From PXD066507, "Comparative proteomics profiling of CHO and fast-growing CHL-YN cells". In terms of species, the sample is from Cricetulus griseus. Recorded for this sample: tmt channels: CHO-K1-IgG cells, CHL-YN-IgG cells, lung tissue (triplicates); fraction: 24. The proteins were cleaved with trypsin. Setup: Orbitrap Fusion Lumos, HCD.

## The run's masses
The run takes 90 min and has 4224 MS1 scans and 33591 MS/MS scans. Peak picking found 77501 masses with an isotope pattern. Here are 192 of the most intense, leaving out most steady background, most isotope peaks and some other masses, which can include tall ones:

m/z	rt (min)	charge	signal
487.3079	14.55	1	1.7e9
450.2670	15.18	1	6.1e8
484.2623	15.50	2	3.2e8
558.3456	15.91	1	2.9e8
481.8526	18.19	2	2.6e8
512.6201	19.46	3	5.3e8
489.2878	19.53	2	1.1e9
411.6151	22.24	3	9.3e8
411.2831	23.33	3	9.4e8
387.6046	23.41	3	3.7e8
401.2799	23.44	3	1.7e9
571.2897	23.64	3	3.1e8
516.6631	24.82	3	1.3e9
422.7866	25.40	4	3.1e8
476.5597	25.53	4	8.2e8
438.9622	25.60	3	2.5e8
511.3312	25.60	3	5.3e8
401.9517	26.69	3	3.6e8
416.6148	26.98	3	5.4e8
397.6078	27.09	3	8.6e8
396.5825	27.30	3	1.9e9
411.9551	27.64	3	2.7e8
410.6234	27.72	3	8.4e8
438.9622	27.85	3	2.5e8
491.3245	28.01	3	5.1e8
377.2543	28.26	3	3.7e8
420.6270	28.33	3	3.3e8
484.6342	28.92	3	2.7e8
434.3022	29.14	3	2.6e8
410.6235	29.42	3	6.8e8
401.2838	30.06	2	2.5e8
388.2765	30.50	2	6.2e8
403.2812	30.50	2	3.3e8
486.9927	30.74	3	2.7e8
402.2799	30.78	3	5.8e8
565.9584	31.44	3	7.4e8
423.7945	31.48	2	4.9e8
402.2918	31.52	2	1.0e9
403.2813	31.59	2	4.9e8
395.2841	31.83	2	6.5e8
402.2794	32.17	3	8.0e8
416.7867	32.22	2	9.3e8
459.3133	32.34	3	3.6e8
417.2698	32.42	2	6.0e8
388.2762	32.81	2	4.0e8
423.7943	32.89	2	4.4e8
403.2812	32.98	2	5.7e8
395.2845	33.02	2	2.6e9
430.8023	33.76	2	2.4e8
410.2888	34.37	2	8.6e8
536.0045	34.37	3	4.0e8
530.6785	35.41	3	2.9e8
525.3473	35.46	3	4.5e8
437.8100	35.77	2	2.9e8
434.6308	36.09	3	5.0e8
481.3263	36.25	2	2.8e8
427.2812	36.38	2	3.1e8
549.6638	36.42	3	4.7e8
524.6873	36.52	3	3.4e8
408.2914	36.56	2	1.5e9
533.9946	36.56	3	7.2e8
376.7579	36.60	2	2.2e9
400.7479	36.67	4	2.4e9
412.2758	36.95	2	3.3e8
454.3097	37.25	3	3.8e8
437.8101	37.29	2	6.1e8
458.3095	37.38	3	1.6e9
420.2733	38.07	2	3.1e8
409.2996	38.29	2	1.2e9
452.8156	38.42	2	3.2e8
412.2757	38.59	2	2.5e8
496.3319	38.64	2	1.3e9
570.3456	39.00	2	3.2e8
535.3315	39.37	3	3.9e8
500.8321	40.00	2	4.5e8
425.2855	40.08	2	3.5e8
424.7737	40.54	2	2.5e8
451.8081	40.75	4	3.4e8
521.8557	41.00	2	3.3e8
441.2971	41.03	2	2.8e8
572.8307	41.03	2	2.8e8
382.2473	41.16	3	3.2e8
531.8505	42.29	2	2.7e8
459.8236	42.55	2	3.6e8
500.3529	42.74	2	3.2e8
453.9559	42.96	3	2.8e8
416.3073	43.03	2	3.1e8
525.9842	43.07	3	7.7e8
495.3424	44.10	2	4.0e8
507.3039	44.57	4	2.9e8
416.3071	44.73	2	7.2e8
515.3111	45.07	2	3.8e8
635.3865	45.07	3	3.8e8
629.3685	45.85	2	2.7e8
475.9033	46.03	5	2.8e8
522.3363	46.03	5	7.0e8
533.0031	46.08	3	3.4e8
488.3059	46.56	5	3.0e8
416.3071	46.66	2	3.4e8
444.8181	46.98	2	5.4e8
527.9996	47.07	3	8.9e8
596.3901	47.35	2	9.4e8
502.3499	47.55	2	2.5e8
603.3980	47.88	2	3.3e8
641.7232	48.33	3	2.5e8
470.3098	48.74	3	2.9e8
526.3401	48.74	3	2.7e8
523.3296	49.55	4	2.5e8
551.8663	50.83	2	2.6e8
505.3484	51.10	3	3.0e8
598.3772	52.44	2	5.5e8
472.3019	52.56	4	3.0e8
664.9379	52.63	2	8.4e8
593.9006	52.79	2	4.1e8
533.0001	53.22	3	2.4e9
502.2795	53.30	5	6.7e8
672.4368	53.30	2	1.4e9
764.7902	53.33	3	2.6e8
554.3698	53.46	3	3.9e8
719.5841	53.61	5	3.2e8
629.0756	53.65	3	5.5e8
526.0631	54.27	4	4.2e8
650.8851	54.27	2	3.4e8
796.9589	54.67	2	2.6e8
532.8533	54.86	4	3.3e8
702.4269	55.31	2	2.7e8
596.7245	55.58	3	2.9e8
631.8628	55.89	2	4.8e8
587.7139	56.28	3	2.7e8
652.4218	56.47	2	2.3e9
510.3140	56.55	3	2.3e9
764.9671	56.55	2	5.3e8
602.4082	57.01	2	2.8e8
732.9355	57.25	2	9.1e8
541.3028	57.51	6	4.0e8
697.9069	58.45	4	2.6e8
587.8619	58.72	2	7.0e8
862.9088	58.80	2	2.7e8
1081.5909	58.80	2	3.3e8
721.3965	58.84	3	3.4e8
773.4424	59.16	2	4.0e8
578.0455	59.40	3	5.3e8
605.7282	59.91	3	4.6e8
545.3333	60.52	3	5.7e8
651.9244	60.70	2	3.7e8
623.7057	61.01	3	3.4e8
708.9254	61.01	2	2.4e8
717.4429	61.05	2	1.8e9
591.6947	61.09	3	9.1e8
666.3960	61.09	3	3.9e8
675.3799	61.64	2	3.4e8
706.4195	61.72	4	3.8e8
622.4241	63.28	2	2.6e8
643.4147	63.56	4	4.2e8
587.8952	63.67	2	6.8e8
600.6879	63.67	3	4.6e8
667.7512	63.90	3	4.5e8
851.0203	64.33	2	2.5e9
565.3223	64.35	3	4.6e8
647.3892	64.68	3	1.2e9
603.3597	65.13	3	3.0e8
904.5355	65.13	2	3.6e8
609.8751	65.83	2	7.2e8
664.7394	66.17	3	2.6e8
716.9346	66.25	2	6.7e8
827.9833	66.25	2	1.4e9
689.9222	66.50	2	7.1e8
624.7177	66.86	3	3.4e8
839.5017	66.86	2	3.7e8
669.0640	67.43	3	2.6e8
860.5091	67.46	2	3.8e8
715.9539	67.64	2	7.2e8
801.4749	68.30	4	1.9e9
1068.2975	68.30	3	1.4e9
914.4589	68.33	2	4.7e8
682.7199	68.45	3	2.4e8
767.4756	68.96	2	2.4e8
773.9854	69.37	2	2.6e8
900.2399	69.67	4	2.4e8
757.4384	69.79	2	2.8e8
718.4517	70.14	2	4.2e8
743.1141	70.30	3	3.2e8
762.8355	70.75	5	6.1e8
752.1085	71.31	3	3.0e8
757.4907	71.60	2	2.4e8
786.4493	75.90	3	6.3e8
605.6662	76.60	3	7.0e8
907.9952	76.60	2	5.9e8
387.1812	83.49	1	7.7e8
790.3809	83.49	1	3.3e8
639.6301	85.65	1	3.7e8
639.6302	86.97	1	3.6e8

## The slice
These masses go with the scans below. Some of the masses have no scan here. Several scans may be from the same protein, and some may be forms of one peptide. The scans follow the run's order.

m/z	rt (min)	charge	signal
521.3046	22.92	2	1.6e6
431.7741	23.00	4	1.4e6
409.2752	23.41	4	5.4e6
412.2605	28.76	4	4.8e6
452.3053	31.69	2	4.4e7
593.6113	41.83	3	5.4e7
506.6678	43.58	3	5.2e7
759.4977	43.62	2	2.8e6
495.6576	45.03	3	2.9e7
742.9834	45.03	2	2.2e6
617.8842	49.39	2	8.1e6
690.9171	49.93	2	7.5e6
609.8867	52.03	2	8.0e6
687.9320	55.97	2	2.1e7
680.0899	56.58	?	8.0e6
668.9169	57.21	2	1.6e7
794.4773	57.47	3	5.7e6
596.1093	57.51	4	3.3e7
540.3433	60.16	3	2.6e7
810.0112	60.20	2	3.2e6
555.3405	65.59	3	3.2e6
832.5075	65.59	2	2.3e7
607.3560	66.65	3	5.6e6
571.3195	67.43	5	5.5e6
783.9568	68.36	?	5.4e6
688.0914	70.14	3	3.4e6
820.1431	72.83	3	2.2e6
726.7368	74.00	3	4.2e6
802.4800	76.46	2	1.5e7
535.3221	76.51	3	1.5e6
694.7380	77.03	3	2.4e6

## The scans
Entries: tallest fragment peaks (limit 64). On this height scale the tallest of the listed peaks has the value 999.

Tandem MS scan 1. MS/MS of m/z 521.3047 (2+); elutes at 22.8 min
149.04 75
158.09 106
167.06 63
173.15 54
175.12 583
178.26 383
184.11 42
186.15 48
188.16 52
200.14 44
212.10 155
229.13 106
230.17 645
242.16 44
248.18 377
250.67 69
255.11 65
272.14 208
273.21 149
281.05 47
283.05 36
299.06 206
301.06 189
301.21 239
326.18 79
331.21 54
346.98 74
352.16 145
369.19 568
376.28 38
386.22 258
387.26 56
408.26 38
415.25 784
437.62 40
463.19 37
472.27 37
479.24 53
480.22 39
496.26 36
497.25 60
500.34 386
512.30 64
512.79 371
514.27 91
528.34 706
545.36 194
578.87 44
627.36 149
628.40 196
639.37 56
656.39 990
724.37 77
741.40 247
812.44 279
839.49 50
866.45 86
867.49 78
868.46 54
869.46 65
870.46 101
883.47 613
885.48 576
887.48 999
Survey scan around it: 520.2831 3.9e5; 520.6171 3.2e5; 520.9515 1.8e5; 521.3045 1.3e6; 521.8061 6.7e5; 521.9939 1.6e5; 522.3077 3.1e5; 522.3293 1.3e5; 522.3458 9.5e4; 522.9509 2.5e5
Peak assignments: y_1 +R = 175.12; y_3 +PN = 386.22; y_4 +Q = 514.27; y_5 +I = 627.36; y_6 +N = 741.40; b_1 +[+229.1629]-A = 301.21; b_2 +N = 415.25; b_3 +I = 528.34; b_4 +Q = 656.39; b_6 +PN = 867.49; y_1-NH3 = 158.09; y_2-NH3 = 272.14; y_3-NH3 = 369.19; y_4-H2O = 496.26; y_4-NH3 = 497.25; y_6-NH3 = 724.37; b_4-NH3 = 639.37; a_1 = 273.21; a_2 = 387.26; a_3 = 500.34; a_4 = 628.40; a_6 = 839.49; parent-H2O++ = 512.30; parent-NH3++ = 512.79; int PN-CO = 184.11; int PN = 212.10; tag ion = 230.17
Proposed peptides:
1) [+229.1629]-ANIQPNR, almost certain, 99%
Source protein: Leucine-rich PPR motif-containing protein, mitochondrial (Lrpprc, G3GV47)

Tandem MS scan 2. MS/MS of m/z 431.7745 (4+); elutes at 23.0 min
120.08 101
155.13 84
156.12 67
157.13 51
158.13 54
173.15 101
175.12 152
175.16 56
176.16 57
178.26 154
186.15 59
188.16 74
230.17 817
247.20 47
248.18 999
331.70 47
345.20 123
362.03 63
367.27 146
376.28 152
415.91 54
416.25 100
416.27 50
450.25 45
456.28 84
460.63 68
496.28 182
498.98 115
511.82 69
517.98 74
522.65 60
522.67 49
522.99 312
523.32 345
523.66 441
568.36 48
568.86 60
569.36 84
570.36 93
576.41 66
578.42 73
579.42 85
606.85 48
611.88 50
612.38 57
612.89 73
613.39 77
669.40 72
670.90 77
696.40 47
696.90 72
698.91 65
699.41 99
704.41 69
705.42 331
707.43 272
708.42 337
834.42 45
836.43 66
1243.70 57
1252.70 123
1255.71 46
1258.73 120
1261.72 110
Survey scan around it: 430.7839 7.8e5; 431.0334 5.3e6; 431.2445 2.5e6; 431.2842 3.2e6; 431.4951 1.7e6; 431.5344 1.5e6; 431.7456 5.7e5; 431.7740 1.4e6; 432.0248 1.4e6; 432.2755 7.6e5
Peak assignments: y_1 +K[+229.1629] = 376.28; y_2++ +K[+229.1629] = 367.27; y_5++ +SSD = 511.82; y_6+++ +K[+229.1629] = 460.63; b_1 +[+229.1629]-D = 345.20; b_5++ = 496.28; y_3-NH3++ = 416.27; tag ion = 230.17
Proposed peptides:
1) [+229.1629]-DK[+229.1629]SSDK[+229.1629]K[+229.1629], highly likely, 90%
Source protein: High mobility group nucleosomal binding domain 1 (LOC100754560, A0A8C2LL87)

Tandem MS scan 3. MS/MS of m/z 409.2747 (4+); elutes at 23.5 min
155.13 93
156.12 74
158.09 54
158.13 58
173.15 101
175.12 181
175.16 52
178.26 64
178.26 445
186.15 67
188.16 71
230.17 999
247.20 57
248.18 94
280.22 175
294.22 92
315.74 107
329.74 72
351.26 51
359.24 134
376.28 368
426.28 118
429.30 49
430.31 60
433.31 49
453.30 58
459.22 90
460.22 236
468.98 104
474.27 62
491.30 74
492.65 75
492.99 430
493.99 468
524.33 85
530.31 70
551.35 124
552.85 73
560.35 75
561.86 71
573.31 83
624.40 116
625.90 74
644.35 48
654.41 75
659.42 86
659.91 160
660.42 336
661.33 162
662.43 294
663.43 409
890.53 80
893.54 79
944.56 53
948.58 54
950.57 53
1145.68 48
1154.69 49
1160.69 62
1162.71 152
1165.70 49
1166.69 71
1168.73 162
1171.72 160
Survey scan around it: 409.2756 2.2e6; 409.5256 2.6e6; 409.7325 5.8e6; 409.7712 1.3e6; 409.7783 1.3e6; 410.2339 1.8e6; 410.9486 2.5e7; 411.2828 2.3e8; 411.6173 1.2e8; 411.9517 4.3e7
Peak assignments: y_1 +K[+229.1629] = 376.28; y_2 +D = 491.30; y_4++ +GK[+229.1629] = 453.30; y_6++ +AA = 524.33; b_1++ +[+229.1629]-K[+229.1629] = 294.22; b_2++ +A = 329.74; tag ion = 230.17
Proposed peptides:
1) [+229.1629]-K[+229.1629]AAGK[+229.1629]DK[+229.1629], highly likely, 90%
Source protein: High mobility group nucleosomal binding domain 1 (LOC100754560, A0A8C2LL87)

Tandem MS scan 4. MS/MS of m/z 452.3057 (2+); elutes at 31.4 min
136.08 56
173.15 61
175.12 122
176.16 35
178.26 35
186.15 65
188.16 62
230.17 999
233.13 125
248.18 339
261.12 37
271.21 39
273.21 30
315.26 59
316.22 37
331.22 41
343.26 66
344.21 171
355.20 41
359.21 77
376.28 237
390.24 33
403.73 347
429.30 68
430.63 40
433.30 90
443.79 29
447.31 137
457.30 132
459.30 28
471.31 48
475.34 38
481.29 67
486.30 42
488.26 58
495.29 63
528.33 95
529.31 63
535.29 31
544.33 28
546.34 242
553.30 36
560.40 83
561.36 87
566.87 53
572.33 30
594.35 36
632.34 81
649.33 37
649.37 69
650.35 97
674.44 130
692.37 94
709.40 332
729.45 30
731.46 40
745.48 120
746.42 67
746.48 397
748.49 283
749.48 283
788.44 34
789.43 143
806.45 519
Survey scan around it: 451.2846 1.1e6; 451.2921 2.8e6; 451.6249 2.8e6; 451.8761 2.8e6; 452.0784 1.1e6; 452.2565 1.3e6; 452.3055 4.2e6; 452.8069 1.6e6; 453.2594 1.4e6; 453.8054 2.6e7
Peak assignments: nothing assigned
Proposed peptides: unassigned

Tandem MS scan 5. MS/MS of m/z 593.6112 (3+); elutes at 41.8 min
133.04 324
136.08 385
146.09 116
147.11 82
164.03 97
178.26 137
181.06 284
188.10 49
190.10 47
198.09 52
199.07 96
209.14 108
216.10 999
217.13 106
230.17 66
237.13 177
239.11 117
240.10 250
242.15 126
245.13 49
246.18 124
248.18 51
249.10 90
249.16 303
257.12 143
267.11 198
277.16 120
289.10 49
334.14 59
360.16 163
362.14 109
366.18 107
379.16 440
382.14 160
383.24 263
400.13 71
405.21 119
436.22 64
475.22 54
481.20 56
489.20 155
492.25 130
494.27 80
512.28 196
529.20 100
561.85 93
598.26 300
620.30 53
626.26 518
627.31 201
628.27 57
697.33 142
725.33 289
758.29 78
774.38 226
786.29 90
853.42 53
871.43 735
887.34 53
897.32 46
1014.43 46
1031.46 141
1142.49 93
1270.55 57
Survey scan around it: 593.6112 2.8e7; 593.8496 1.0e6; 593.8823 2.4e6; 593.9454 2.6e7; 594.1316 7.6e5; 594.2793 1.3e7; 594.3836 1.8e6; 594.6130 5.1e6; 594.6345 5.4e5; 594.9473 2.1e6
Peak assignments: nothing assigned
Proposed peptides: unidentified

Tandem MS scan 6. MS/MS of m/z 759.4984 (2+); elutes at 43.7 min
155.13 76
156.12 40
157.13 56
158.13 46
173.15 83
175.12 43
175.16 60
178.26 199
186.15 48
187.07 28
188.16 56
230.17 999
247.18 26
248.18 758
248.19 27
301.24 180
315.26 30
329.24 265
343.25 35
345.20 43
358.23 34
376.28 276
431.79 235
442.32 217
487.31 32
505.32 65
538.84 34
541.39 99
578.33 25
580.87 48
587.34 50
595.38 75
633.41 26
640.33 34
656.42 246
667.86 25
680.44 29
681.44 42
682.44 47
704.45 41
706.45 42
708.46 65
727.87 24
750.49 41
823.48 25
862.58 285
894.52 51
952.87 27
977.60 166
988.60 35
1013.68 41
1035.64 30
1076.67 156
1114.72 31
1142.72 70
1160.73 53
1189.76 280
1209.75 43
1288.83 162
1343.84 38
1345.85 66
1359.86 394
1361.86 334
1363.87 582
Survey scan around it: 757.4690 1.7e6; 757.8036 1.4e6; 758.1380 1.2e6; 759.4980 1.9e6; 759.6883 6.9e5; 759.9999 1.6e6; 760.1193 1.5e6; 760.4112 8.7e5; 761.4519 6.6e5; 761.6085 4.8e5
Peak assignments: y_1 +K[+229.1629] = 376.28; y_2 +E = 505.32; y_3 +K[+229.1629] = 862.58; y_4 +D = 977.60; y_5 +V = 1076.67; y_5++ = 538.84; y_6 +L = 1189.76; y_6++ = 595.38; b_1 +[+229.1629]-V = 329.24; b_2 +L = 442.32; b_3 +V = 541.39; b_4 +D = 656.42; b_5 +K[+229.1629] = 1013.68; b_6 +E = 1142.72; y_2-H2O = 487.31; a_1 = 301.24; a_6 = 1114.72; parent-H2O++ = 750.49; tag ion = 230.17
Proposed peptides:
1) [+229.1629]-VLVDK[+229.1629]EK[+229.1629], almost certain, 99%
Source protein: Leucine-rich PPR motif-containing protein, mitochondrial (Lrpprc, G3GV47)

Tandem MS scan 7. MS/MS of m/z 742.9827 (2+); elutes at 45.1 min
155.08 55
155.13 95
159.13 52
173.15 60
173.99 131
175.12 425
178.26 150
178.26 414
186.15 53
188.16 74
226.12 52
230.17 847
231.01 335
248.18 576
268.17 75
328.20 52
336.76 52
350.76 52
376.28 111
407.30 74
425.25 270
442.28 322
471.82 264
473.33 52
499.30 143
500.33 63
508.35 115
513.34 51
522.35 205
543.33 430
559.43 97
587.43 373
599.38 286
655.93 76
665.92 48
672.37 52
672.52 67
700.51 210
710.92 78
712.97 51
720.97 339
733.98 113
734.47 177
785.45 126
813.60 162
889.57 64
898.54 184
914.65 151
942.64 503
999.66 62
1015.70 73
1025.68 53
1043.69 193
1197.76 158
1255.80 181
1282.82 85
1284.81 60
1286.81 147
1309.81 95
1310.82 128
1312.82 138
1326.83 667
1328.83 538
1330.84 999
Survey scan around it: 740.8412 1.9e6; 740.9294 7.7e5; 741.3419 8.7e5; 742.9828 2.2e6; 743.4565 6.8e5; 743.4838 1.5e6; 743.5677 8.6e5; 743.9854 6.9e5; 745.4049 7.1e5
Peak assignments: y_1 +R = 175.12; y_4 +PGI = 442.28; y_5 +T = 543.33; y_6 +E = 672.37; y_7 +I = 785.45; y_8 +I = 898.54; b_1 +[+229.1629]-K[+229.1629] = 587.43; b_2 +I = 700.51; b_3 +I = 813.60; b_4 +E = 942.64; b_4++ = 471.82; b_5 +T = 1043.69; b_5++ = 522.35; b_7 +PG = 1197.76; b_7++ = 599.38; b_8++ +I = 655.93; y_3-NH3 = 328.20; y_4-NH3 = 425.25; b_5-H2O = 1025.68; b_5-H2O++ = 513.34; a_1 = 559.43; a_2 = 672.52; a_4 = 914.65; a_5 = 1015.70; parent-H2O++ = 733.98; parent-NH3++ = 734.47; int PG = 155.08; int PGI = 268.17; tag ion = 230.17
Proposed peptides:
1) [+229.1629]-K[+229.1629]IIETPGIR, almost certain, 99%
Source protein: Leucine-rich PPR motif-containing protein, mitochondrial (Lrpprc, G3GV47)

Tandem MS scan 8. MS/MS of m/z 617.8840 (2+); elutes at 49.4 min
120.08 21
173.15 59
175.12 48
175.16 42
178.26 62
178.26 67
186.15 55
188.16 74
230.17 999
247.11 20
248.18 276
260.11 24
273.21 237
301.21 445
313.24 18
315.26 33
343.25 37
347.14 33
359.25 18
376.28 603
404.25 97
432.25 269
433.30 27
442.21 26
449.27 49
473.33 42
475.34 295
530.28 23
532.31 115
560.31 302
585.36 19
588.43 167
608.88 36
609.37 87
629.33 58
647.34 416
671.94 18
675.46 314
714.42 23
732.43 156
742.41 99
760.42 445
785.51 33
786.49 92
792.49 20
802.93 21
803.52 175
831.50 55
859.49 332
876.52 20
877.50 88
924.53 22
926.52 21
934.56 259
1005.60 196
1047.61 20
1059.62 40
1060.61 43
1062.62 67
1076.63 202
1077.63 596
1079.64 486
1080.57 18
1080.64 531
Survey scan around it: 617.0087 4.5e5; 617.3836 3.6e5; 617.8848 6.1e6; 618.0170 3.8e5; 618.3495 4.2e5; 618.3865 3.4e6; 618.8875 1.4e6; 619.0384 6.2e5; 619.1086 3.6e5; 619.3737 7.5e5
Peak assignments: y_1 +K[+229.1629] = 376.28; y_2 +V = 475.34; y_3 +L = 588.43; y_4 +S = 675.46; y_5 +Q = 803.52; y_6 +M = 934.56; b_1 +[+229.1629]-A = 301.21; b_2 +M = 432.25; b_3 +Q = 560.31; b_4 +S = 647.34; b_5 +L = 760.42; b_6 +V = 859.49; y_1-NH3 = 359.25; y_5-H2O = 785.51; y_5-NH3 = 786.49; b_4-H2O = 629.33; b_5-H2O = 742.41; a_1 = 273.21; a_2 = 404.25; a_3 = 532.31; a_5 = 732.43; a_6 = 831.50; parent-H2O++ = 608.88; parent-NH3++ = 609.37; int MQ = 260.11; int MQS = 347.14; tag ion = 230.17
Proposed peptides:
1) [+229.1629]-AMQSLVK[+229.1629], almost certain, 99%
Source protein: RING finger protein 103 (I79_010850, G3HJK3)

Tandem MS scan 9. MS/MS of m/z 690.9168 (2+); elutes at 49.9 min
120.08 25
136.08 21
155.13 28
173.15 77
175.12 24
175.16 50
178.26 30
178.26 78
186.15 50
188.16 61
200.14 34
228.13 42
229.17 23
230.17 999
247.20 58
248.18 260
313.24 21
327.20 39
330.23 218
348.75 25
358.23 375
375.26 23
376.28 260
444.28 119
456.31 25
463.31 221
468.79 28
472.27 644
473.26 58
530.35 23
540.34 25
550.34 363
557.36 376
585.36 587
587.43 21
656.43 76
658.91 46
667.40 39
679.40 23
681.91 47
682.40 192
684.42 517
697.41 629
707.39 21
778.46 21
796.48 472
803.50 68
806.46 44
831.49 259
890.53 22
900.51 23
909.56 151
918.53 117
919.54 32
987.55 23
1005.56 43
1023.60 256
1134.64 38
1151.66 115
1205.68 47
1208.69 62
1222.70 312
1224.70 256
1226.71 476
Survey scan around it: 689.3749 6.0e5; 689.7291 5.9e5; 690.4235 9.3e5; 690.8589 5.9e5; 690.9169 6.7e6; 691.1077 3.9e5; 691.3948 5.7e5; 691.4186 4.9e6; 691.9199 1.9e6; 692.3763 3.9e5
Peak assignments: y_1 +K[+229.1629] = 376.28; y_2 +S = 463.31; y_3 +S = 550.34; y_4 +F = 697.41; y_5 +V = 796.48; y_6 +I = 909.56; y_7 +N = 1023.60; b_1 +[+229.1629]-Q = 358.23; b_2 +N = 472.27; b_3 +I = 585.36; b_4 +V = 684.42; b_5 +F = 831.49; b_6 +S = 918.53; b_7 +S = 1005.56; y_4-H2O = 679.40; y_5-H2O = 778.46; b_4-NH3 = 667.40; b_6-H2O = 900.51; b_7-H2O = 987.55; a_1 = 330.23; a_2 = 444.28; a_3 = 557.36; a_4 = 656.43; a_5 = 803.50; a_6 = 890.53; parent-H2O++ = 681.91; parent-NH3++ = 682.40; int NI-CO = 200.14; int NI = 228.13; int NIV = 327.20; imm(F) = 120.08; tag ion = 230.17
Proposed peptides:
1) [+229.1629]-QNIVFSSK[+229.1629], almost certain, 99%
Source protein: Leucine-rich PPR motif-containing protein, mitochondrial (Lrpprc, G3GV47)

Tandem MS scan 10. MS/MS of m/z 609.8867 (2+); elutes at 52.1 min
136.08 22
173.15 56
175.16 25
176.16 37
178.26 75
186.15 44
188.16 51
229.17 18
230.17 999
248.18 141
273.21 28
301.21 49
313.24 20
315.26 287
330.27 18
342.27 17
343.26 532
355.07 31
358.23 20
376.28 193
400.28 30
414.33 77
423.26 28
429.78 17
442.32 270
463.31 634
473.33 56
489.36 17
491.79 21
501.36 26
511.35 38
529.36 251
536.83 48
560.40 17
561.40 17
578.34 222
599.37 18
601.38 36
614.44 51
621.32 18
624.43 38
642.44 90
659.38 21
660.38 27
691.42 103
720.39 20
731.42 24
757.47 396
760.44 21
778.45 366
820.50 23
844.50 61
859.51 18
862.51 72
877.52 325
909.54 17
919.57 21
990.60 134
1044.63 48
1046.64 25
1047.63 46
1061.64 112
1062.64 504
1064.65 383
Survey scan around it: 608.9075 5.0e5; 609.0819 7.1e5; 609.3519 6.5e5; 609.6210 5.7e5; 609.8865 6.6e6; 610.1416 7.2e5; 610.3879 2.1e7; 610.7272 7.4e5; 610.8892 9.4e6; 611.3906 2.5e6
Peak assignments: y_1 +K[+229.1629] = 376.28; y_2 +L = 489.36; y_3 +A = 560.40; b_1 +[+229.1629]-A = 301.21; b_2 +V = 400.28; b_4 +MQ = 659.38; a_1 = 273.21; tag ion = 230.17
Proposed peptides:
1) [+229.1629]-AVMQALK[+229.1629], highly likely, 90%
Source protein: Leucine-rich PPR motif-containing protein, mitochondrial (Lrpprc, G3GV47)
Likely also present: [+229.1629]-LVSIDSK[+229.1629]/2 at m/z 610.39, with b_2 = 442.32; y_2 = 463.31; b_3 = 529.36; y_3 = 578.34; b_4 = 642.44; y_4 = 691.42; b_5 = 757.47; y_5 = 778.45; b_6 = 844.50; y_6 = 877.52

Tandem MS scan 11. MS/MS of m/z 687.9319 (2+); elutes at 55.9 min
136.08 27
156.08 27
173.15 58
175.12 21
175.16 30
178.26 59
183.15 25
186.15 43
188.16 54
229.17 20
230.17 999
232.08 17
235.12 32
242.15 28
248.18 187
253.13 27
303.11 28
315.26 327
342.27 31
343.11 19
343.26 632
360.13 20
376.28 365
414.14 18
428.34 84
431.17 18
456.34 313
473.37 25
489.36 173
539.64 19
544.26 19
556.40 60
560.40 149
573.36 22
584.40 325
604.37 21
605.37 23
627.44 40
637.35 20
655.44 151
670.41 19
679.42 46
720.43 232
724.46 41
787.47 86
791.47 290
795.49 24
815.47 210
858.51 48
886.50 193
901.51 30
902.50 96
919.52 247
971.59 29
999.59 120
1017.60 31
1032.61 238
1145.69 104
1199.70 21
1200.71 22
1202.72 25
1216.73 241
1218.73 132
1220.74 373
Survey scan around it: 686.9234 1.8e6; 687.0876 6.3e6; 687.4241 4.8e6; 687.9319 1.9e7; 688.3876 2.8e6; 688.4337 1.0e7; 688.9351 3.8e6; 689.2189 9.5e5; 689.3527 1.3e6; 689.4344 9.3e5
Peak assignments: y_1 +K[+229.1629] = 376.28; y_2 +L = 489.36; y_3 +A = 560.40; y_4 +C[+57.0215] = 720.43; y_5 +A = 791.47; y_6 +Q = 919.52; y_7 +I = 1032.61; b_1 +[+229.1629]-L = 343.26; b_2 +I = 456.34; b_3 +Q = 584.40; b_4 +A = 655.44; b_5 +C[+57.0215] = 815.47; b_6 +A = 886.50; b_7 +L = 999.59; y_6-NH3 = 902.50; a_1 = 315.26; a_2 = 428.34; a_3 = 556.40; a_4 = 627.44; a_5 = 787.47; a_6 = 858.51; a_7 = 971.59; parent-NH3++ = 679.42; int AC[+57.0215] = 232.08; int IQ = 242.15; int AC[+57.0215]A = 303.11; int QAC[+57.0215] = 360.13; int QAC[+57.0215]A = 431.17; tag ion = 230.17
Proposed peptides:
1) [+229.1629]-LIQAC[+57.0215]ALK[+229.1629], almost certain, 99%
Source protein: Leucine-rich PPR motif-containing protein, mitochondrial (Lrpprc, G3GV47)

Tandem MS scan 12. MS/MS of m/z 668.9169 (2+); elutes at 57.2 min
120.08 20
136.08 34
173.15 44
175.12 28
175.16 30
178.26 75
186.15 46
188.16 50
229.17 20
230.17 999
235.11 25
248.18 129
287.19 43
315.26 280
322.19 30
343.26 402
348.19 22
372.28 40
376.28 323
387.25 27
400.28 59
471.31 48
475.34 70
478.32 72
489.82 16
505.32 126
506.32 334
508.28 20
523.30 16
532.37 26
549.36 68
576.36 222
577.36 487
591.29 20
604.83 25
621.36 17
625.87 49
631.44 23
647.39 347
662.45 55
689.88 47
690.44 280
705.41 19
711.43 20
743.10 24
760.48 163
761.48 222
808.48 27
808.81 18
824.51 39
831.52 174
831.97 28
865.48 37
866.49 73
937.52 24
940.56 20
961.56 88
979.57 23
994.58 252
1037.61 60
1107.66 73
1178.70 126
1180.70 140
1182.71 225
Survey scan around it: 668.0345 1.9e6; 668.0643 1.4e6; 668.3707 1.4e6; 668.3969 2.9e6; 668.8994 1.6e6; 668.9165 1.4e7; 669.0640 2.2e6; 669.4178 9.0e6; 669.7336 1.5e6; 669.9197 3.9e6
Peak assignments: y_1 +K[+229.1629] = 376.28; y_2 +E = 505.32; y_3 +A = 576.36; y_4 +A = 647.39; y_5 +I = 760.48; y_6 +A = 831.52; y_7 +Y = 994.58; b_1 +[+229.1629]-L = 343.26; b_2 +Y = 506.32; b_3 +A = 577.36; b_4 +I = 690.44; b_5 +A = 761.48; b_7 +AE = 961.56; a_1 = 315.26; a_2 = 478.32; a_3 = 549.36; a_4 = 662.45; int YA = 235.11; int YAI = 348.19; imm(Y) = 136.08; tag ion = 230.17
Proposed peptides:
1) [+229.1629]-LYAIAAEK[+229.1629], almost certain, 99%
Source protein: Leucine-rich PPR motif-containing protein, mitochondrial (Lrpprc, G3GV47)

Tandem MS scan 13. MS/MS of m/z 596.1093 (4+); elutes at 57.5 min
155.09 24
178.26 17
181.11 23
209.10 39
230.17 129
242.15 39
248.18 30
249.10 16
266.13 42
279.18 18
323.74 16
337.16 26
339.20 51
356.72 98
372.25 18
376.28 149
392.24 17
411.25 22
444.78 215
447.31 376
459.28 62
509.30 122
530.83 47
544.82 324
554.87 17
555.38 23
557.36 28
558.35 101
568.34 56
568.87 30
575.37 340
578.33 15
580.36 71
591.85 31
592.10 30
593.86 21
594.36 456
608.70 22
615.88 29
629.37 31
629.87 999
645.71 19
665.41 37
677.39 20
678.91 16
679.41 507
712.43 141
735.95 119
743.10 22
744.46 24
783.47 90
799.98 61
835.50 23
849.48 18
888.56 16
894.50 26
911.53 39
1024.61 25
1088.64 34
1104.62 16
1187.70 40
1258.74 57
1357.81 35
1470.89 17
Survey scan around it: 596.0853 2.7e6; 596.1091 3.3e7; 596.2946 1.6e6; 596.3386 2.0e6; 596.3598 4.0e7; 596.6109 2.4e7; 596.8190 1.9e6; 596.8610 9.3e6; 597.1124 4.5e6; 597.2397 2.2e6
Peak assignments: y_1 +K[+229.1629] = 376.28; y_2 +A = 447.31; y_3 +Q = 575.37; y_4 +H = 712.43; y_4++ = 356.72; y_5 +A = 783.47; y_5++ = 392.24; y_6 +Q = 911.53; y_7 +L = 1024.61; b_4 = 888.56; b_4++ = 444.78; b_5++ +E = 509.30; b_6 +A = 1088.64; b_6++ = 544.82; b_7 +V = 1187.70; b_7++ = 594.36; b_8 +A = 1258.74; b_8++ = 629.87; b_9 +V = 1357.81; b_9++ = 679.41; b_10 +L = 1470.89; b_10++ = 735.95; b_11++ +Q = 799.98; b_12++ +A = 835.50; b_14+++ +HQ = 645.71; y_3-H2O = 557.36; y_3-NH3 = 558.35; y_6-NH3 = 894.50; parent-NH3++++ = 591.85; int AH-CO = 181.11; int AH = 209.10; int LQ = 242.15; int HQ = 266.13; int QAH = 337.16; tag ion = 230.17; parent-NH3++++ M+1 = 592.10
Proposed peptides:
1) [+229.1629]-SK[+229.1629]VDEAVAVLQAHQAK[+229.1629], almost certain, 99%
Source protein: Polyadenylate-binding protein (Pabpc1, A0A3L7ISI1)

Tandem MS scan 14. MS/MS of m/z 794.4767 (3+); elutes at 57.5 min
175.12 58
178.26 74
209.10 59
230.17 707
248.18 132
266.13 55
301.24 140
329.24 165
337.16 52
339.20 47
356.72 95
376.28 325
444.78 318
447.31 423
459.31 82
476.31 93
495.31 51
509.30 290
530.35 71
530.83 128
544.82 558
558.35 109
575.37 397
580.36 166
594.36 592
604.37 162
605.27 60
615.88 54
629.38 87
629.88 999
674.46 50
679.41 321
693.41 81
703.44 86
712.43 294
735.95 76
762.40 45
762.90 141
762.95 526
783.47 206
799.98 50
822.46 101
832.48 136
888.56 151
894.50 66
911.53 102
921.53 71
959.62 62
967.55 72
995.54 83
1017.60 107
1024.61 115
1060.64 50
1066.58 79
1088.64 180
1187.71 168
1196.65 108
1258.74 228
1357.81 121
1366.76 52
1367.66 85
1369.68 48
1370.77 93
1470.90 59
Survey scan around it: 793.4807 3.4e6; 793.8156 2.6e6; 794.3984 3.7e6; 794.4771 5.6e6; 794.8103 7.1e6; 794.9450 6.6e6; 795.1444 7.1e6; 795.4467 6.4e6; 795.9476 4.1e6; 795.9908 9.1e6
Same neutral mass as scan 13, in a different charge state and at about the same time. Recurring here: scan 13's y_1, y_2, y_3, y_4, y_4++, y_5, y_6 and y_7.
Peak assignments: y_1 +K[+229.1629] = 376.28; y_2 +A = 447.31; y_3 +Q = 575.37; y_4 +H = 712.43; y_4++ = 356.72; y_5 +A = 783.47; y_6 +Q = 911.53; y_7 +L = 1024.61; b_2 +[+229.1629]-SK[+229.1629] = 674.46; b_4 +VD = 888.56; b_4++ = 444.78; b_5 +E = 1017.60; b_5++ = 509.30; b_6 +A = 1088.64; b_6++ = 544.82; b_7 +V = 1187.71; b_7++ = 594.36; b_8 +A = 1258.74; b_8++ = 629.88; b_9 +V = 1357.81; b_9++ = 679.41; b_10 +L = 1470.90; b_10++ = 735.95; b_11++ +Q = 799.98; y_3-NH3 = 558.35; y_6-NH3 = 894.50; a_6 = 1060.64; int AH = 209.10; int HQ = 266.13; int QAH = 337.16; tag ion = 230.17
Proposed peptides:
1) [+229.1629]-SK[+229.1629]VDEAVAVLQAHQAK[+229.1629], almost certain, 99%
Source protein: Polyadenylate-binding protein (Pabpc1, A0A3L7ISI1)

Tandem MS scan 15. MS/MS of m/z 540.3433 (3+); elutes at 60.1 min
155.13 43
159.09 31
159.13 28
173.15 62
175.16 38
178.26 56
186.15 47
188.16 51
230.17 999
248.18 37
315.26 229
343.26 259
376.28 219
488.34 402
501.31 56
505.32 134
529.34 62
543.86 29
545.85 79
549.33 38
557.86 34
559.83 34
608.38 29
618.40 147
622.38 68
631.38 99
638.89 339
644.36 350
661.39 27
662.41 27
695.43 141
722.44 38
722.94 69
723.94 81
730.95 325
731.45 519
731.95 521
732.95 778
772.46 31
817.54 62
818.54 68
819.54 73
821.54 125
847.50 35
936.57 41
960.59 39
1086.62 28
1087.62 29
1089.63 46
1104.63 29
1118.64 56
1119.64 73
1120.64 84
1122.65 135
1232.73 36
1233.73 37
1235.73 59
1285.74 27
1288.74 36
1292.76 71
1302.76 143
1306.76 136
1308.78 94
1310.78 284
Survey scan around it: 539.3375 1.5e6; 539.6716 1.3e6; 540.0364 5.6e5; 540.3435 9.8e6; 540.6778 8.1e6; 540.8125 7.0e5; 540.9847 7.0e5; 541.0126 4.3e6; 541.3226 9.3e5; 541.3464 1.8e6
Peak assignments: y_1 +K[+229.1629] = 376.28; y_2 +E = 505.32; y_3 +L = 618.40; y_4++ +K[+229.1629] = 488.34; y_5++ +D = 545.85; y_6++ +W = 638.89; b_1 +[+229.1629]-I = 343.26; b_2 +W = 529.34; b_3 +D = 644.36; b_4++ +K[+229.1629] = 501.31; b_5++ +L = 557.86; b_6++ +E = 622.38; a_1 = 315.26; int WDK[+229.1629]L = 772.46; imm(W) = 159.09; tag ion = 230.17
Proposed peptides:
1) [+229.1629]-IWDK[+229.1629]LEK[+229.1629], almost certain, 99%
Source protein: Leucine-rich PPR motif-containing protein, mitochondrial (Lrpprc, G3GV47)

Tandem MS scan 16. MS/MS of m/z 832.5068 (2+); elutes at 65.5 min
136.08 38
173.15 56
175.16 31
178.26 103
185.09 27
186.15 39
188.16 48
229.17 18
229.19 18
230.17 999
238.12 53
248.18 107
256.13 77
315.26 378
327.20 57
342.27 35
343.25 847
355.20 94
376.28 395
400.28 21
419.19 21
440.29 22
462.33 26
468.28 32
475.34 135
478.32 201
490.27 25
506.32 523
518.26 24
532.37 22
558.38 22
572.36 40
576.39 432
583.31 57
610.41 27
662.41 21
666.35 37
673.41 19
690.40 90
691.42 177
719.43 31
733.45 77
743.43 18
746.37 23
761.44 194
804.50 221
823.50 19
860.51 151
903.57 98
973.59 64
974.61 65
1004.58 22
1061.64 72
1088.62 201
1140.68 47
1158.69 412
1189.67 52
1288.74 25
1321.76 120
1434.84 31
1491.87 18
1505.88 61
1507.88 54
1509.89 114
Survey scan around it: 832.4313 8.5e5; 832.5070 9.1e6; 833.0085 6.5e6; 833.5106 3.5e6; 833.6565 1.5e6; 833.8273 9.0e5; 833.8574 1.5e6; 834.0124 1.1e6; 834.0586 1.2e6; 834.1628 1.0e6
Peak assignments: y_1 +K[+229.1629] = 376.28; y_2 +V = 475.34; y_3 +T = 576.39; y_4 +D = 691.42; y_5 +L = 804.50; y_6 +V = 903.57; y_7 +A = 974.61; y_8 +S = 1061.64; y_9 +P = 1158.69; y_10 +Y = 1321.76; b_1 +[+229.1629]-L = 343.25; b_2 +Y = 506.32; b_4 +PS = 690.40; b_5 +A = 761.44; b_6 +V = 860.51; b_7 +L = 973.59; b_8 +D = 1088.62; b_9 +T = 1189.67; b_10 +V = 1288.74; y_3-H2O = 558.38; y_4-H2O = 673.41; y_9-H2O = 1140.68; b_5-H2O = 743.43; a_1 = 315.26; a_2 = 478.32; a_4 = 662.41; a_5 = 733.45; parent-H2O++ = 823.50; int PS = 185.09; int PSA-H2O = 238.12; int PSA = 256.13; int PSAV = 355.20; int YPSA = 419.19; int PSAVL = 468.28; int PSAVLD = 583.31; imm(Y) = 136.08; tag ion = 230.17
Proposed peptides:
1) [+229.1629]-LYPSAVLDTVK[+229.1629], almost certain, 99%
Source protein: Leucine-rich PPR motif-containing protein, mitochondrial (Lrpprc, G3GV47)

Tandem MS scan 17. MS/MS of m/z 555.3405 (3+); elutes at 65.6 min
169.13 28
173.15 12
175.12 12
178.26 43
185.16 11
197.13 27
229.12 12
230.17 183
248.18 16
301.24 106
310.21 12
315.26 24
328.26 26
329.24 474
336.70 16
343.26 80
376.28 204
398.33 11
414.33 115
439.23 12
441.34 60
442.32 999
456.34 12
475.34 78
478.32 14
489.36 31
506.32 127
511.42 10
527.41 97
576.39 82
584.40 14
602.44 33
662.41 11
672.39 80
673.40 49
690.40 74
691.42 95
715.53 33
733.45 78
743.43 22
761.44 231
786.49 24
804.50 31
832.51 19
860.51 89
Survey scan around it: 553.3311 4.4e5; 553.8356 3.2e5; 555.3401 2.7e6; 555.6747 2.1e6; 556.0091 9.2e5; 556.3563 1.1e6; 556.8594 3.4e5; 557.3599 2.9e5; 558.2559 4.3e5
Same neutral mass as scan 16, at another charge and at about the same time. Shared peaks include that scan's b_4, b_5, b_6, y_1, y_2, y_3, y_4 and y_5.
Peak assignments: y_1 +K[+229.1629] = 376.28; y_2 +V = 475.34; y_3 +T = 576.39; y_4 +D = 691.42; y_5 +L = 804.50; b_1 +[+229.1629]-L = 343.26; b_2 +Y = 506.32; b_4 +PS = 690.40; b_5 +A = 761.44; b_6 +V = 860.51; y_4-H2O = 673.40; y_5-H2O = 786.49; b_4-H2O = 672.39; b_5-H2O = 743.43; a_1 = 315.26; a_2 = 478.32; a_4 = 662.41; a_5 = 733.45; a_6 = 832.51; tag ion = 230.17
Proposed peptides:
1) [+229.1629]-LYPSAVLDTVK[+229.1629], almost certain, 99%
Source protein: Leucine-rich PPR motif-containing protein, mitochondrial (Lrpprc, G3GV47)

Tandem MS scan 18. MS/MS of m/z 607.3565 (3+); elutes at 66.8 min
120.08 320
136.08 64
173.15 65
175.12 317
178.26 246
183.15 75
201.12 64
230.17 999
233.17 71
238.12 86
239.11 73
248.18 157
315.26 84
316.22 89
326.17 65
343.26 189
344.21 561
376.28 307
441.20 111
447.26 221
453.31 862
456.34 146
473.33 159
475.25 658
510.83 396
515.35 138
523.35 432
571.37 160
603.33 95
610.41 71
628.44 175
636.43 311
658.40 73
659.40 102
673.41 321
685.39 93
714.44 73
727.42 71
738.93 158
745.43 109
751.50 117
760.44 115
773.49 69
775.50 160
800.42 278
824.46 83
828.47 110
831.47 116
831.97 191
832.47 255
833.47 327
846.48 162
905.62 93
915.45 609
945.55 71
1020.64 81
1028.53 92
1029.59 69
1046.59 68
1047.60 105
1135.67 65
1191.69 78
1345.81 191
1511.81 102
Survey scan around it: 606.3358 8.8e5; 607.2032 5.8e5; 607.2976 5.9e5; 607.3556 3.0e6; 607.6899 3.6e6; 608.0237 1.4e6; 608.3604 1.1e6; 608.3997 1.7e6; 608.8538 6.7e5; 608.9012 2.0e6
Peak assignments: y_1 +R = 175.12; y_5 = 905.62; y_5++ = 453.31; y_6 +D = 1020.64; y_6++ = 510.83; y_7 +D = 1135.67; y_9 +PI = 1345.81; y_9++ = 673.41; y_10++ +M = 738.93; b_1 +[+229.1629]-N = 344.21; b_2 +M = 475.25; b_4 +PI = 685.39; b_5 +D = 800.42; b_6 +D = 915.45; b_7 +L = 1028.53; y_2-NH3 = 515.35; y_3-NH3 = 628.44; y_4-NH3 = 775.50; a_1 = 316.22; a_2 = 447.26; int PID = 326.17; int PIDD = 441.20; imm(F) = 120.08; tag ion = 230.17
Proposed peptides:
1) [+229.1629]-NMPIDDLFLK[+229.1629]R, almost certain, 99%
Source protein: Leucine-rich PPR motif-containing protein, mitochondrial (Lrpprc, G3GV47)
Likely also present: [+229.1629]-LLDSSTVTHLFK[+229.1629]/3 at m/z 607.03, with y_1 = 376.28; b_2 = 456.34; y_2 = 523.35; b_3 = 571.37; y_3 = 636.43; b_4 = 658.40; b_5 = 745.43; y_4 = 773.49; b_6 = 846.48; b_7 = 945.55; b_8 = 1046.59

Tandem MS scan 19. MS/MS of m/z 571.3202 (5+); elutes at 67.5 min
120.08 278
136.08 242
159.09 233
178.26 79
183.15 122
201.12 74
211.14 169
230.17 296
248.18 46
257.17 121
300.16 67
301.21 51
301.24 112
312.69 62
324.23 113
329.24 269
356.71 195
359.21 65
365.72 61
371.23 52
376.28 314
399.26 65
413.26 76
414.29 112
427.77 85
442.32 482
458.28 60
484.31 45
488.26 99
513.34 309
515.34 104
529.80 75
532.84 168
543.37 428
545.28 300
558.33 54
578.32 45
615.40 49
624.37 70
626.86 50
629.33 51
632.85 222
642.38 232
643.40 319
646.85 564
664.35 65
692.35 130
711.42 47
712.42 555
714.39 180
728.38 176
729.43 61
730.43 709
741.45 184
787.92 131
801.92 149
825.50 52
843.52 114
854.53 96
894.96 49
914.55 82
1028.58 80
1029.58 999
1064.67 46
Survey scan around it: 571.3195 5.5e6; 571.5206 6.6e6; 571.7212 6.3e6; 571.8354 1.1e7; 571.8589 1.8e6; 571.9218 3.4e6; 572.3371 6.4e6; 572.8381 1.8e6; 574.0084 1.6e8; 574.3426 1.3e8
Peak assignments: y_1 +K[+229.1629] = 376.28; y_2 +H = 513.34; y_2++ = 257.17; y_3 +E = 642.38; y_4 +V = 741.45; y_4++ = 371.23; y_5 +L = 854.53; y_5++ = 427.77; y_6++ +L = 484.31; y_7 +P = 1064.67; y_7++ = 532.84; b_1 +[+229.1629]-E = 359.21; b_2 +E = 488.26; b_3 +G = 545.28; b_4 +F = 692.35; b_7++ +PIR = 529.80; b_8++ +P = 578.32; b_9++ +H = 646.85; b_10++ +Y = 728.38; b_11++ +F = 801.92; b_12++ +W = 894.96; b_13+++ +P = 629.33; y_3-H2O = 624.37; y_3-H2O++ = 312.69; a_4 = 664.35; int PLL = 324.23; imm(F) = 120.08; imm(Y) = 136.08; imm(W) = 159.09; tag ion = 230.17
Proposed peptides:
1) [+229.1629]-EEGFPIRPHYFWPLLVEHK[+229.1629], almost certain, 99%
Source protein: Leucine-rich PPR motif-containing protein, mitochondrial (Lrpprc, G3GV47)

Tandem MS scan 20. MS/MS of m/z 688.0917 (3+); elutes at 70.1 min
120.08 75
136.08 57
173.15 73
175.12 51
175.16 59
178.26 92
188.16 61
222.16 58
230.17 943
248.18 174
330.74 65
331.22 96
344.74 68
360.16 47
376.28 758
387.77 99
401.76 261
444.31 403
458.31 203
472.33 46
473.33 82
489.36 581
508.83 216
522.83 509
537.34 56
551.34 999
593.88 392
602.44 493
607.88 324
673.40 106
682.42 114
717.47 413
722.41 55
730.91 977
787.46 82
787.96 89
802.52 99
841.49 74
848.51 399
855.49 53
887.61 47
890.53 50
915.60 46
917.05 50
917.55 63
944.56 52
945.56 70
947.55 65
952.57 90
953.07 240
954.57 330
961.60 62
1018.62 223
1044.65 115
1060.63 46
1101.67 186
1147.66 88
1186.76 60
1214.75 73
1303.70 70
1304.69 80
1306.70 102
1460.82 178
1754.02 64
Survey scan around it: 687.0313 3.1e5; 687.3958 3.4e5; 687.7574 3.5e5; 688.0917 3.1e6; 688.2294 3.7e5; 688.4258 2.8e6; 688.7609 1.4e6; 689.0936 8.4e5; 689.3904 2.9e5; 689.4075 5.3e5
Peak assignments: y_1 +K[+229.1629] = 376.28; y_2 +L = 489.36; y_3 +I = 602.44; y_4 +D = 717.47; y_5 +M = 848.51; y_6 +I = 961.60; y_7 +G = 1018.62; y_8 +E = 1147.66; b_1 +[+229.1629]-T = 331.22; b_2++ +K[+229.1629] = 344.74; b_3 +N = 802.52; b_3++ = 401.76; b_4 +L = 915.60; b_4++ = 458.31; b_5 +E = 1044.65; b_5++ = 522.83; b_6 +G = 1101.67; b_6++ = 551.34; b_7 +I = 1214.75; b_7++ = 607.88; b_8++ +M = 673.40; b_9 +D = 1460.82; b_9++ = 730.91; b_10++ +I = 787.46; b_9-NH3++ = 722.41; a_4 = 887.61; a_7 = 1186.76; parent-NH3+++ = 682.42; int IMD = 360.16; tag ion = 230.17; b_10++ M+1 = 787.96
Proposed peptides:
1) [+229.1629]-TK[+229.1629]NLEGIMDILK[+229.1629], almost certain, 99%
Source protein: Leucine-rich PPR motif-containing protein, mitochondrial (Lrpprc, G3GV47)

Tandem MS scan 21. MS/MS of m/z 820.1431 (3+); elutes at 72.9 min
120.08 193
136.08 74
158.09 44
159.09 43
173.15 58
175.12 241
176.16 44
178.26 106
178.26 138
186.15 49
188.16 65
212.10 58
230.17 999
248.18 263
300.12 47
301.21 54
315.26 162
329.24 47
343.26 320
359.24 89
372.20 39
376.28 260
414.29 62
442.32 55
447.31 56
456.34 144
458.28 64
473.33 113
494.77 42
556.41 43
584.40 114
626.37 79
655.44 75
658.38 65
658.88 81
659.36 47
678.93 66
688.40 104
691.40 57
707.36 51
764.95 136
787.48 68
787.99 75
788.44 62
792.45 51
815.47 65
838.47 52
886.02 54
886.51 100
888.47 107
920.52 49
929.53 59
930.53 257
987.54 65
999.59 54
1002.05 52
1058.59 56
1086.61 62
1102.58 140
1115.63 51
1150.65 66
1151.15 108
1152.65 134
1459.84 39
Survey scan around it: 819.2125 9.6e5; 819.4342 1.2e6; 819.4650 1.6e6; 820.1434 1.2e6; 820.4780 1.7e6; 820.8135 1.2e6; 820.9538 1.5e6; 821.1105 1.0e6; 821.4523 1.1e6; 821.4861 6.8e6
Relative to scan 11, this peptide measures about 1083.56 Da heavier. Recurring here: that scan's b_1, b_2, b_3, b_4, b_5, b_6 and b_7. Moved by the same mass: scan 11's y_1 to 1459.84 (y_11 here).
Peak assignments: y_1 +R = 175.12; y_3 +AI = 359.24; y_6 +SIE = 688.40; y_8 +LE = 930.53; y_10 +GD = 1102.58; y_11 +K[+229.1629] = 1459.84; y_16++ = 1002.05; y_17++ +I = 1058.59; b_1 +[+229.1629]-L = 343.26; b_2 +I = 456.34; b_3 +Q = 584.40; b_4 +A = 655.44; b_5 +C[+57.0215] = 815.47; b_6 +A = 886.51; b_7 +L = 999.59; b_8++ +K[+229.1629] = 678.93; b_10++ +GD = 764.95; b_12++ +LE = 886.02; b_13++ +S = 929.53; y_1-NH3 = 158.09; b_13-H2O++ = 920.52; a_1 = 315.26; a_3 = 556.41; tag ion = 230.17
Proposed peptides:
1) [+229.1629]-LIQAC[+57.0215]ALK[+229.1629]GDLESIEAIR, almost certain, 99%
Source protein: Leucine-rich PPR motif-containing protein, mitochondrial (Lrpprc, G3GV47)

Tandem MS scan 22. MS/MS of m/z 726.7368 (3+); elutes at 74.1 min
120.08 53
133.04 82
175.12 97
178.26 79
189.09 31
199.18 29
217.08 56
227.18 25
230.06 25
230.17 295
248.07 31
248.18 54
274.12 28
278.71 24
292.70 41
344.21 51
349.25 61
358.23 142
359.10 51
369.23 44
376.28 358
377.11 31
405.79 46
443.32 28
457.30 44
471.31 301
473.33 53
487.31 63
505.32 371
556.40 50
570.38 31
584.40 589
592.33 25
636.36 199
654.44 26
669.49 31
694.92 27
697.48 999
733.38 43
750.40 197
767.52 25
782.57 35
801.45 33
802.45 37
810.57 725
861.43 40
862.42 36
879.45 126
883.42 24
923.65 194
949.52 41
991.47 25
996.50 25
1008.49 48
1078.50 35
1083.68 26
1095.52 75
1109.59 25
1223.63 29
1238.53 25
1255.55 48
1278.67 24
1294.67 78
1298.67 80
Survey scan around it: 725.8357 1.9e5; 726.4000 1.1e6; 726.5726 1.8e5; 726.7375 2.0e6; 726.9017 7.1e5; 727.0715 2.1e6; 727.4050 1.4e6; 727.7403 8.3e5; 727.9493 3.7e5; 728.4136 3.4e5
Peak assignments: y_1 +K[+229.1629] = 376.28; y_2 +E = 505.32; y_3 +M = 636.36; y_4 +N = 750.40; y_5 +E = 879.45; y_6 +E = 1008.49; y_7 +S = 1095.52; y_8 +C[+57.0215] = 1255.55; b_1 +[+229.1629]-Q = 358.23; b_2 +L = 471.31; b_3 +I = 584.40; b_4 +L = 697.48; b_5 +L = 810.57; b_6 +L = 923.65; b_7 +C[+57.0215] = 1083.68; y_2-H2O = 487.31; y_4-NH3 = 733.38; y_5-H2O = 861.43; y_5-NH3 = 862.42; y_6-NH3 = 991.47; y_7-NH3 = 1078.50; y_8-NH3 = 1238.53; a_2 = 443.32; a_3 = 556.40; a_4 = 669.49; a_5 = 782.57; int SE-CO = 189.09; int LI-CO = 199.18; int SE = 217.08; int LI = 227.18; int C[+57.0215]S-H2O = 230.06; int C[+57.0215]S = 248.07; int LC[+57.0215] = 274.12; int C[+57.0215]SE-H2O = 359.10; int C[+57.0215]SE = 377.11; imm(C(cam)) = 133.04; tag ion = 230.17
Proposed peptides:
1) [+229.1629]-QLILLLC[+57.0215]SEENMEK[+229.1629], almost certain, 99%
Source protein: Leucine-rich PPR motif-containing protein, mitochondrial (Lrpprc, G3GV47)

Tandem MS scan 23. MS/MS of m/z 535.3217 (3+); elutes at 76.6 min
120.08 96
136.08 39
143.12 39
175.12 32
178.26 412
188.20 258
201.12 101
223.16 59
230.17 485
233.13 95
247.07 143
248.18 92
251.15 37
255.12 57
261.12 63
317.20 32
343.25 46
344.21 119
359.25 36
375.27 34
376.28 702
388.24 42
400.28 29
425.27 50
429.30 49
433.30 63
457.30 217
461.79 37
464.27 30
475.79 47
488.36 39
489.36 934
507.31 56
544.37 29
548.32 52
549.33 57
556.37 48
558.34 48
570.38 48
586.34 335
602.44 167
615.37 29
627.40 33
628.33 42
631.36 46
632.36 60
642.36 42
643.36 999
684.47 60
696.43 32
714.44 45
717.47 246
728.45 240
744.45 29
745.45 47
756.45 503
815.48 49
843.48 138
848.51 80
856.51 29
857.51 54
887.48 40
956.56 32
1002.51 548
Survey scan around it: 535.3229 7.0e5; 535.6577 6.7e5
Relative to scan 20, this peptide measures about 458.31 Da lighter. The peaks in common include scan 20's y_1, y_2, y_3, y_4 and y_5. Moved by the same mass: scan 20's b_3 to 344.21 (b_1 here), b_4 to 457.30 (b_2 here), b_5 to 586.34 (b_3 here), b_6 to 643.36 (b_4 here), b_7 to 756.45 (b_5 here).
Peak assignments: y_1 +K[+229.1629] = 376.28; y_2 +L = 489.36; y_3 +I = 602.44; y_4 +D = 717.47; y_5 +M = 848.51; b_1 +[+229.1629]-N = 344.21; b_2 +L = 457.30; b_3 +E = 586.34; b_4 +G = 643.36; b_5 +I = 756.45; b_6 +M = 887.48; b_7 +D = 1002.51; y_1-NH3 = 359.25; a_2 = 429.30; a_3 = 558.34; a_4 = 615.37; a_5 = 728.45; int MD = 247.07; tag ion = 230.17
Proposed peptides:
1) [+229.1629]-NLEGIMDILK[+229.1629], almost certain, 99%
Source protein: Leucine-rich PPR motif-containing protein, mitochondrial (Lrpprc, G3GV47)

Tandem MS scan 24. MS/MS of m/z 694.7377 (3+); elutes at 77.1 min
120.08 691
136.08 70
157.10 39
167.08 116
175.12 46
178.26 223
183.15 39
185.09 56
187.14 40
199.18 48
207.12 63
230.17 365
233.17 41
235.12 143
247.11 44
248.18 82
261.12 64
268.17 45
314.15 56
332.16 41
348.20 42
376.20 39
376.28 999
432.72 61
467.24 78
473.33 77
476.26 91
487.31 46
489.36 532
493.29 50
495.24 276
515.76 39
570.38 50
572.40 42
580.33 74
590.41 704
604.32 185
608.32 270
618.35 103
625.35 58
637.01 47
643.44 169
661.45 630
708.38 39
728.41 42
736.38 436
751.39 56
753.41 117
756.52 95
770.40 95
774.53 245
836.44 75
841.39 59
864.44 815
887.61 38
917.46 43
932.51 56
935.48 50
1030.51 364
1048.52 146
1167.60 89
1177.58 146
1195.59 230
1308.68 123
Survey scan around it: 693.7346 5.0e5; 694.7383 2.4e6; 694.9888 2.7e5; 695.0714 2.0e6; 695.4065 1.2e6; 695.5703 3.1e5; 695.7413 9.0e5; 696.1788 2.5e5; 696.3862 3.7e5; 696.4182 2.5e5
Peak assignments: y_1 +K[+229.1629] = 376.28; y_2 +L = 489.36; y_3 +T = 590.41; y_4 +A = 661.45; y_5 +L = 774.53; y_6 +L = 887.61; b_2 +[+42.0106]-AF = 261.12; b_4 +PH = 495.24; b_5 +L = 608.32; b_6 +Q = 736.38; b_7 +Q = 864.44; b_7++ = 432.72; b_9 +PS = 1048.52; b_10 +F = 1195.59; b_11 +L = 1308.68; y_3-H2O = 572.40; y_4-H2O = 643.44; y_5-H2O = 756.52; b_9-H2O = 1030.51; b_9-H2O++ = 515.76; b_10-H2O = 1177.58; a_4 = 467.24; a_5 = 580.33; a_6 = 708.38; a_7 = 836.44; a_10 = 1167.60; int PS-CO = 157.10; int PS-H2O = 167.08; int PS = 185.09; int PH-CO = 207.12; int PH = 235.12; int PSF-H2O = 314.15; int PSF = 332.16; int PHL = 348.20; int PHLQ = 476.26; int PHLQQ = 604.32; imm(F) = 120.08; tag ion = 230.17
Proposed peptides:
1) [+42.0106]-AFPHLQQPSFLLATLK[+229.1629], almost certain, 99%
Source protein: Sphingomyelin phosphodiesterase 4 (Smpd4, A0A8C2QLT4)

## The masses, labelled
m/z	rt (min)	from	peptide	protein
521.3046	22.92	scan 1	[+229.1629]-ANIQPNR	Lrpprc
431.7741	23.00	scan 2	[+229.1629]-DK[+229.1629]SSDK[+229.1629]K[+229.1629]	High mobility group nucleosomal binding domain 1 (A0A8C2LL87)
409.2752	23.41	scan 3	[+229.1629]-K[+229.1629]AAGK[+229.1629]DK[+229.1629]	High mobility group nucleosomal binding domain 1 (A0A8C2LL87)
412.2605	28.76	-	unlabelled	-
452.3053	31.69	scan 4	unlabelled	-
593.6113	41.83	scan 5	unlabelled	-
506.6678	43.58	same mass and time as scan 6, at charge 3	[+229.1629]-VLVDK[+229.1629]EK[+229.1629]	Lrpprc
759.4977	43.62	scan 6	[+229.1629]-VLVDK[+229.1629]EK[+229.1629]	Lrpprc
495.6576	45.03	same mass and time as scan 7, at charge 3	[+229.1629]-K[+229.1629]IIETPGIR	Lrpprc
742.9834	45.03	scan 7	[+229.1629]-K[+229.1629]IIETPGIR	Lrpprc
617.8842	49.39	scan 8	[+229.1629]-AMQSLVK[+229.1629]	RING finger protein 103 (G3HJK3)
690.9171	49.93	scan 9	[+229.1629]-QNIVFSSK[+229.1629]	Lrpprc
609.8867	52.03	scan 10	[+229.1629]-AVMQALK[+229.1629]	Lrpprc
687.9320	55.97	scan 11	[+229.1629]-LIQAC[+57.0215]ALK[+229.1629]	Lrpprc
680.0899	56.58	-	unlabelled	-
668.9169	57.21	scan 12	[+229.1629]-LYAIAAEK[+229.1629]	Lrpprc
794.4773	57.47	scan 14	[+229.1629]-SK[+229.1629]VDEAVAVLQAHQAK[+229.1629]	Pabpc1
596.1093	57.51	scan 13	[+229.1629]-SK[+229.1629]VDEAVAVLQAHQAK[+229.1629]	Pabpc1
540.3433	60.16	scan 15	[+229.1629]-IWDK[+229.1629]LEK[+229.1629]	Lrpprc
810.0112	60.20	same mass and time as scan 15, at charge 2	[+229.1629]-IWDK[+229.1629]LEK[+229.1629]	Lrpprc
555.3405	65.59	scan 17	[+229.1629]-LYPSAVLDTVK[+229.1629]	Lrpprc
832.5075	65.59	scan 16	[+229.1629]-LYPSAVLDTVK[+229.1629]	Lrpprc
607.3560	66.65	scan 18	[+229.1629]-NMPIDDLFLK[+229.1629]R	Lrpprc
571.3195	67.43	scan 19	[+229.1629]-EEGFPIRPHYFWPLLVEHK[+229.1629]	Lrpprc
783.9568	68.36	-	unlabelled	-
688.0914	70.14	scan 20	[+229.1629]-TK[+229.1629]NLEGIMDILK[+229.1629]	Lrpprc
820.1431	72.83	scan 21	[+229.1629]-LIQAC[+57.0215]ALK[+229.1629]GDLESIEAIR	Lrpprc
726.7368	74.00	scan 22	[+229.1629]-QLILLLC[+57.0215]SEENMEK[+229.1629]	Lrpprc
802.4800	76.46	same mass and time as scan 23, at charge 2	[+229.1629]-NLEGIMDILK[+229.1629]	Lrpprc
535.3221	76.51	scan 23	[+229.1629]-NLEGIMDILK[+229.1629]	Lrpprc
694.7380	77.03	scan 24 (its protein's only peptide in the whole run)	[+42.0106]-AFPHLQQPSFLLATLK[+229.1629]	Smpd4 (rests on one peptide)

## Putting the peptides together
- Scans 1, 6, 7, 9, 10, 11, 12, 15, 16, 17, 18, 19, 20, 21, 22 and 23: 15 peptides of Leucine-rich PPR motif-containing protein, mitochondrial (Lrpprc, G3GV47). These scans cover residues 58-65, 148-154, 190-196, 424-449, 451-462, 643-649, 683-696, 739-749, 908-916, 1060-1067, 1144-1161 and 1346-1356 of its 1392 residues.
- Scans 2 and 3: 2 peptides of High mobility group nucleosomal binding domain 1 (LOC100754560, A0A8C2LL87). These scans cover residues 38-49 of its 97 residues.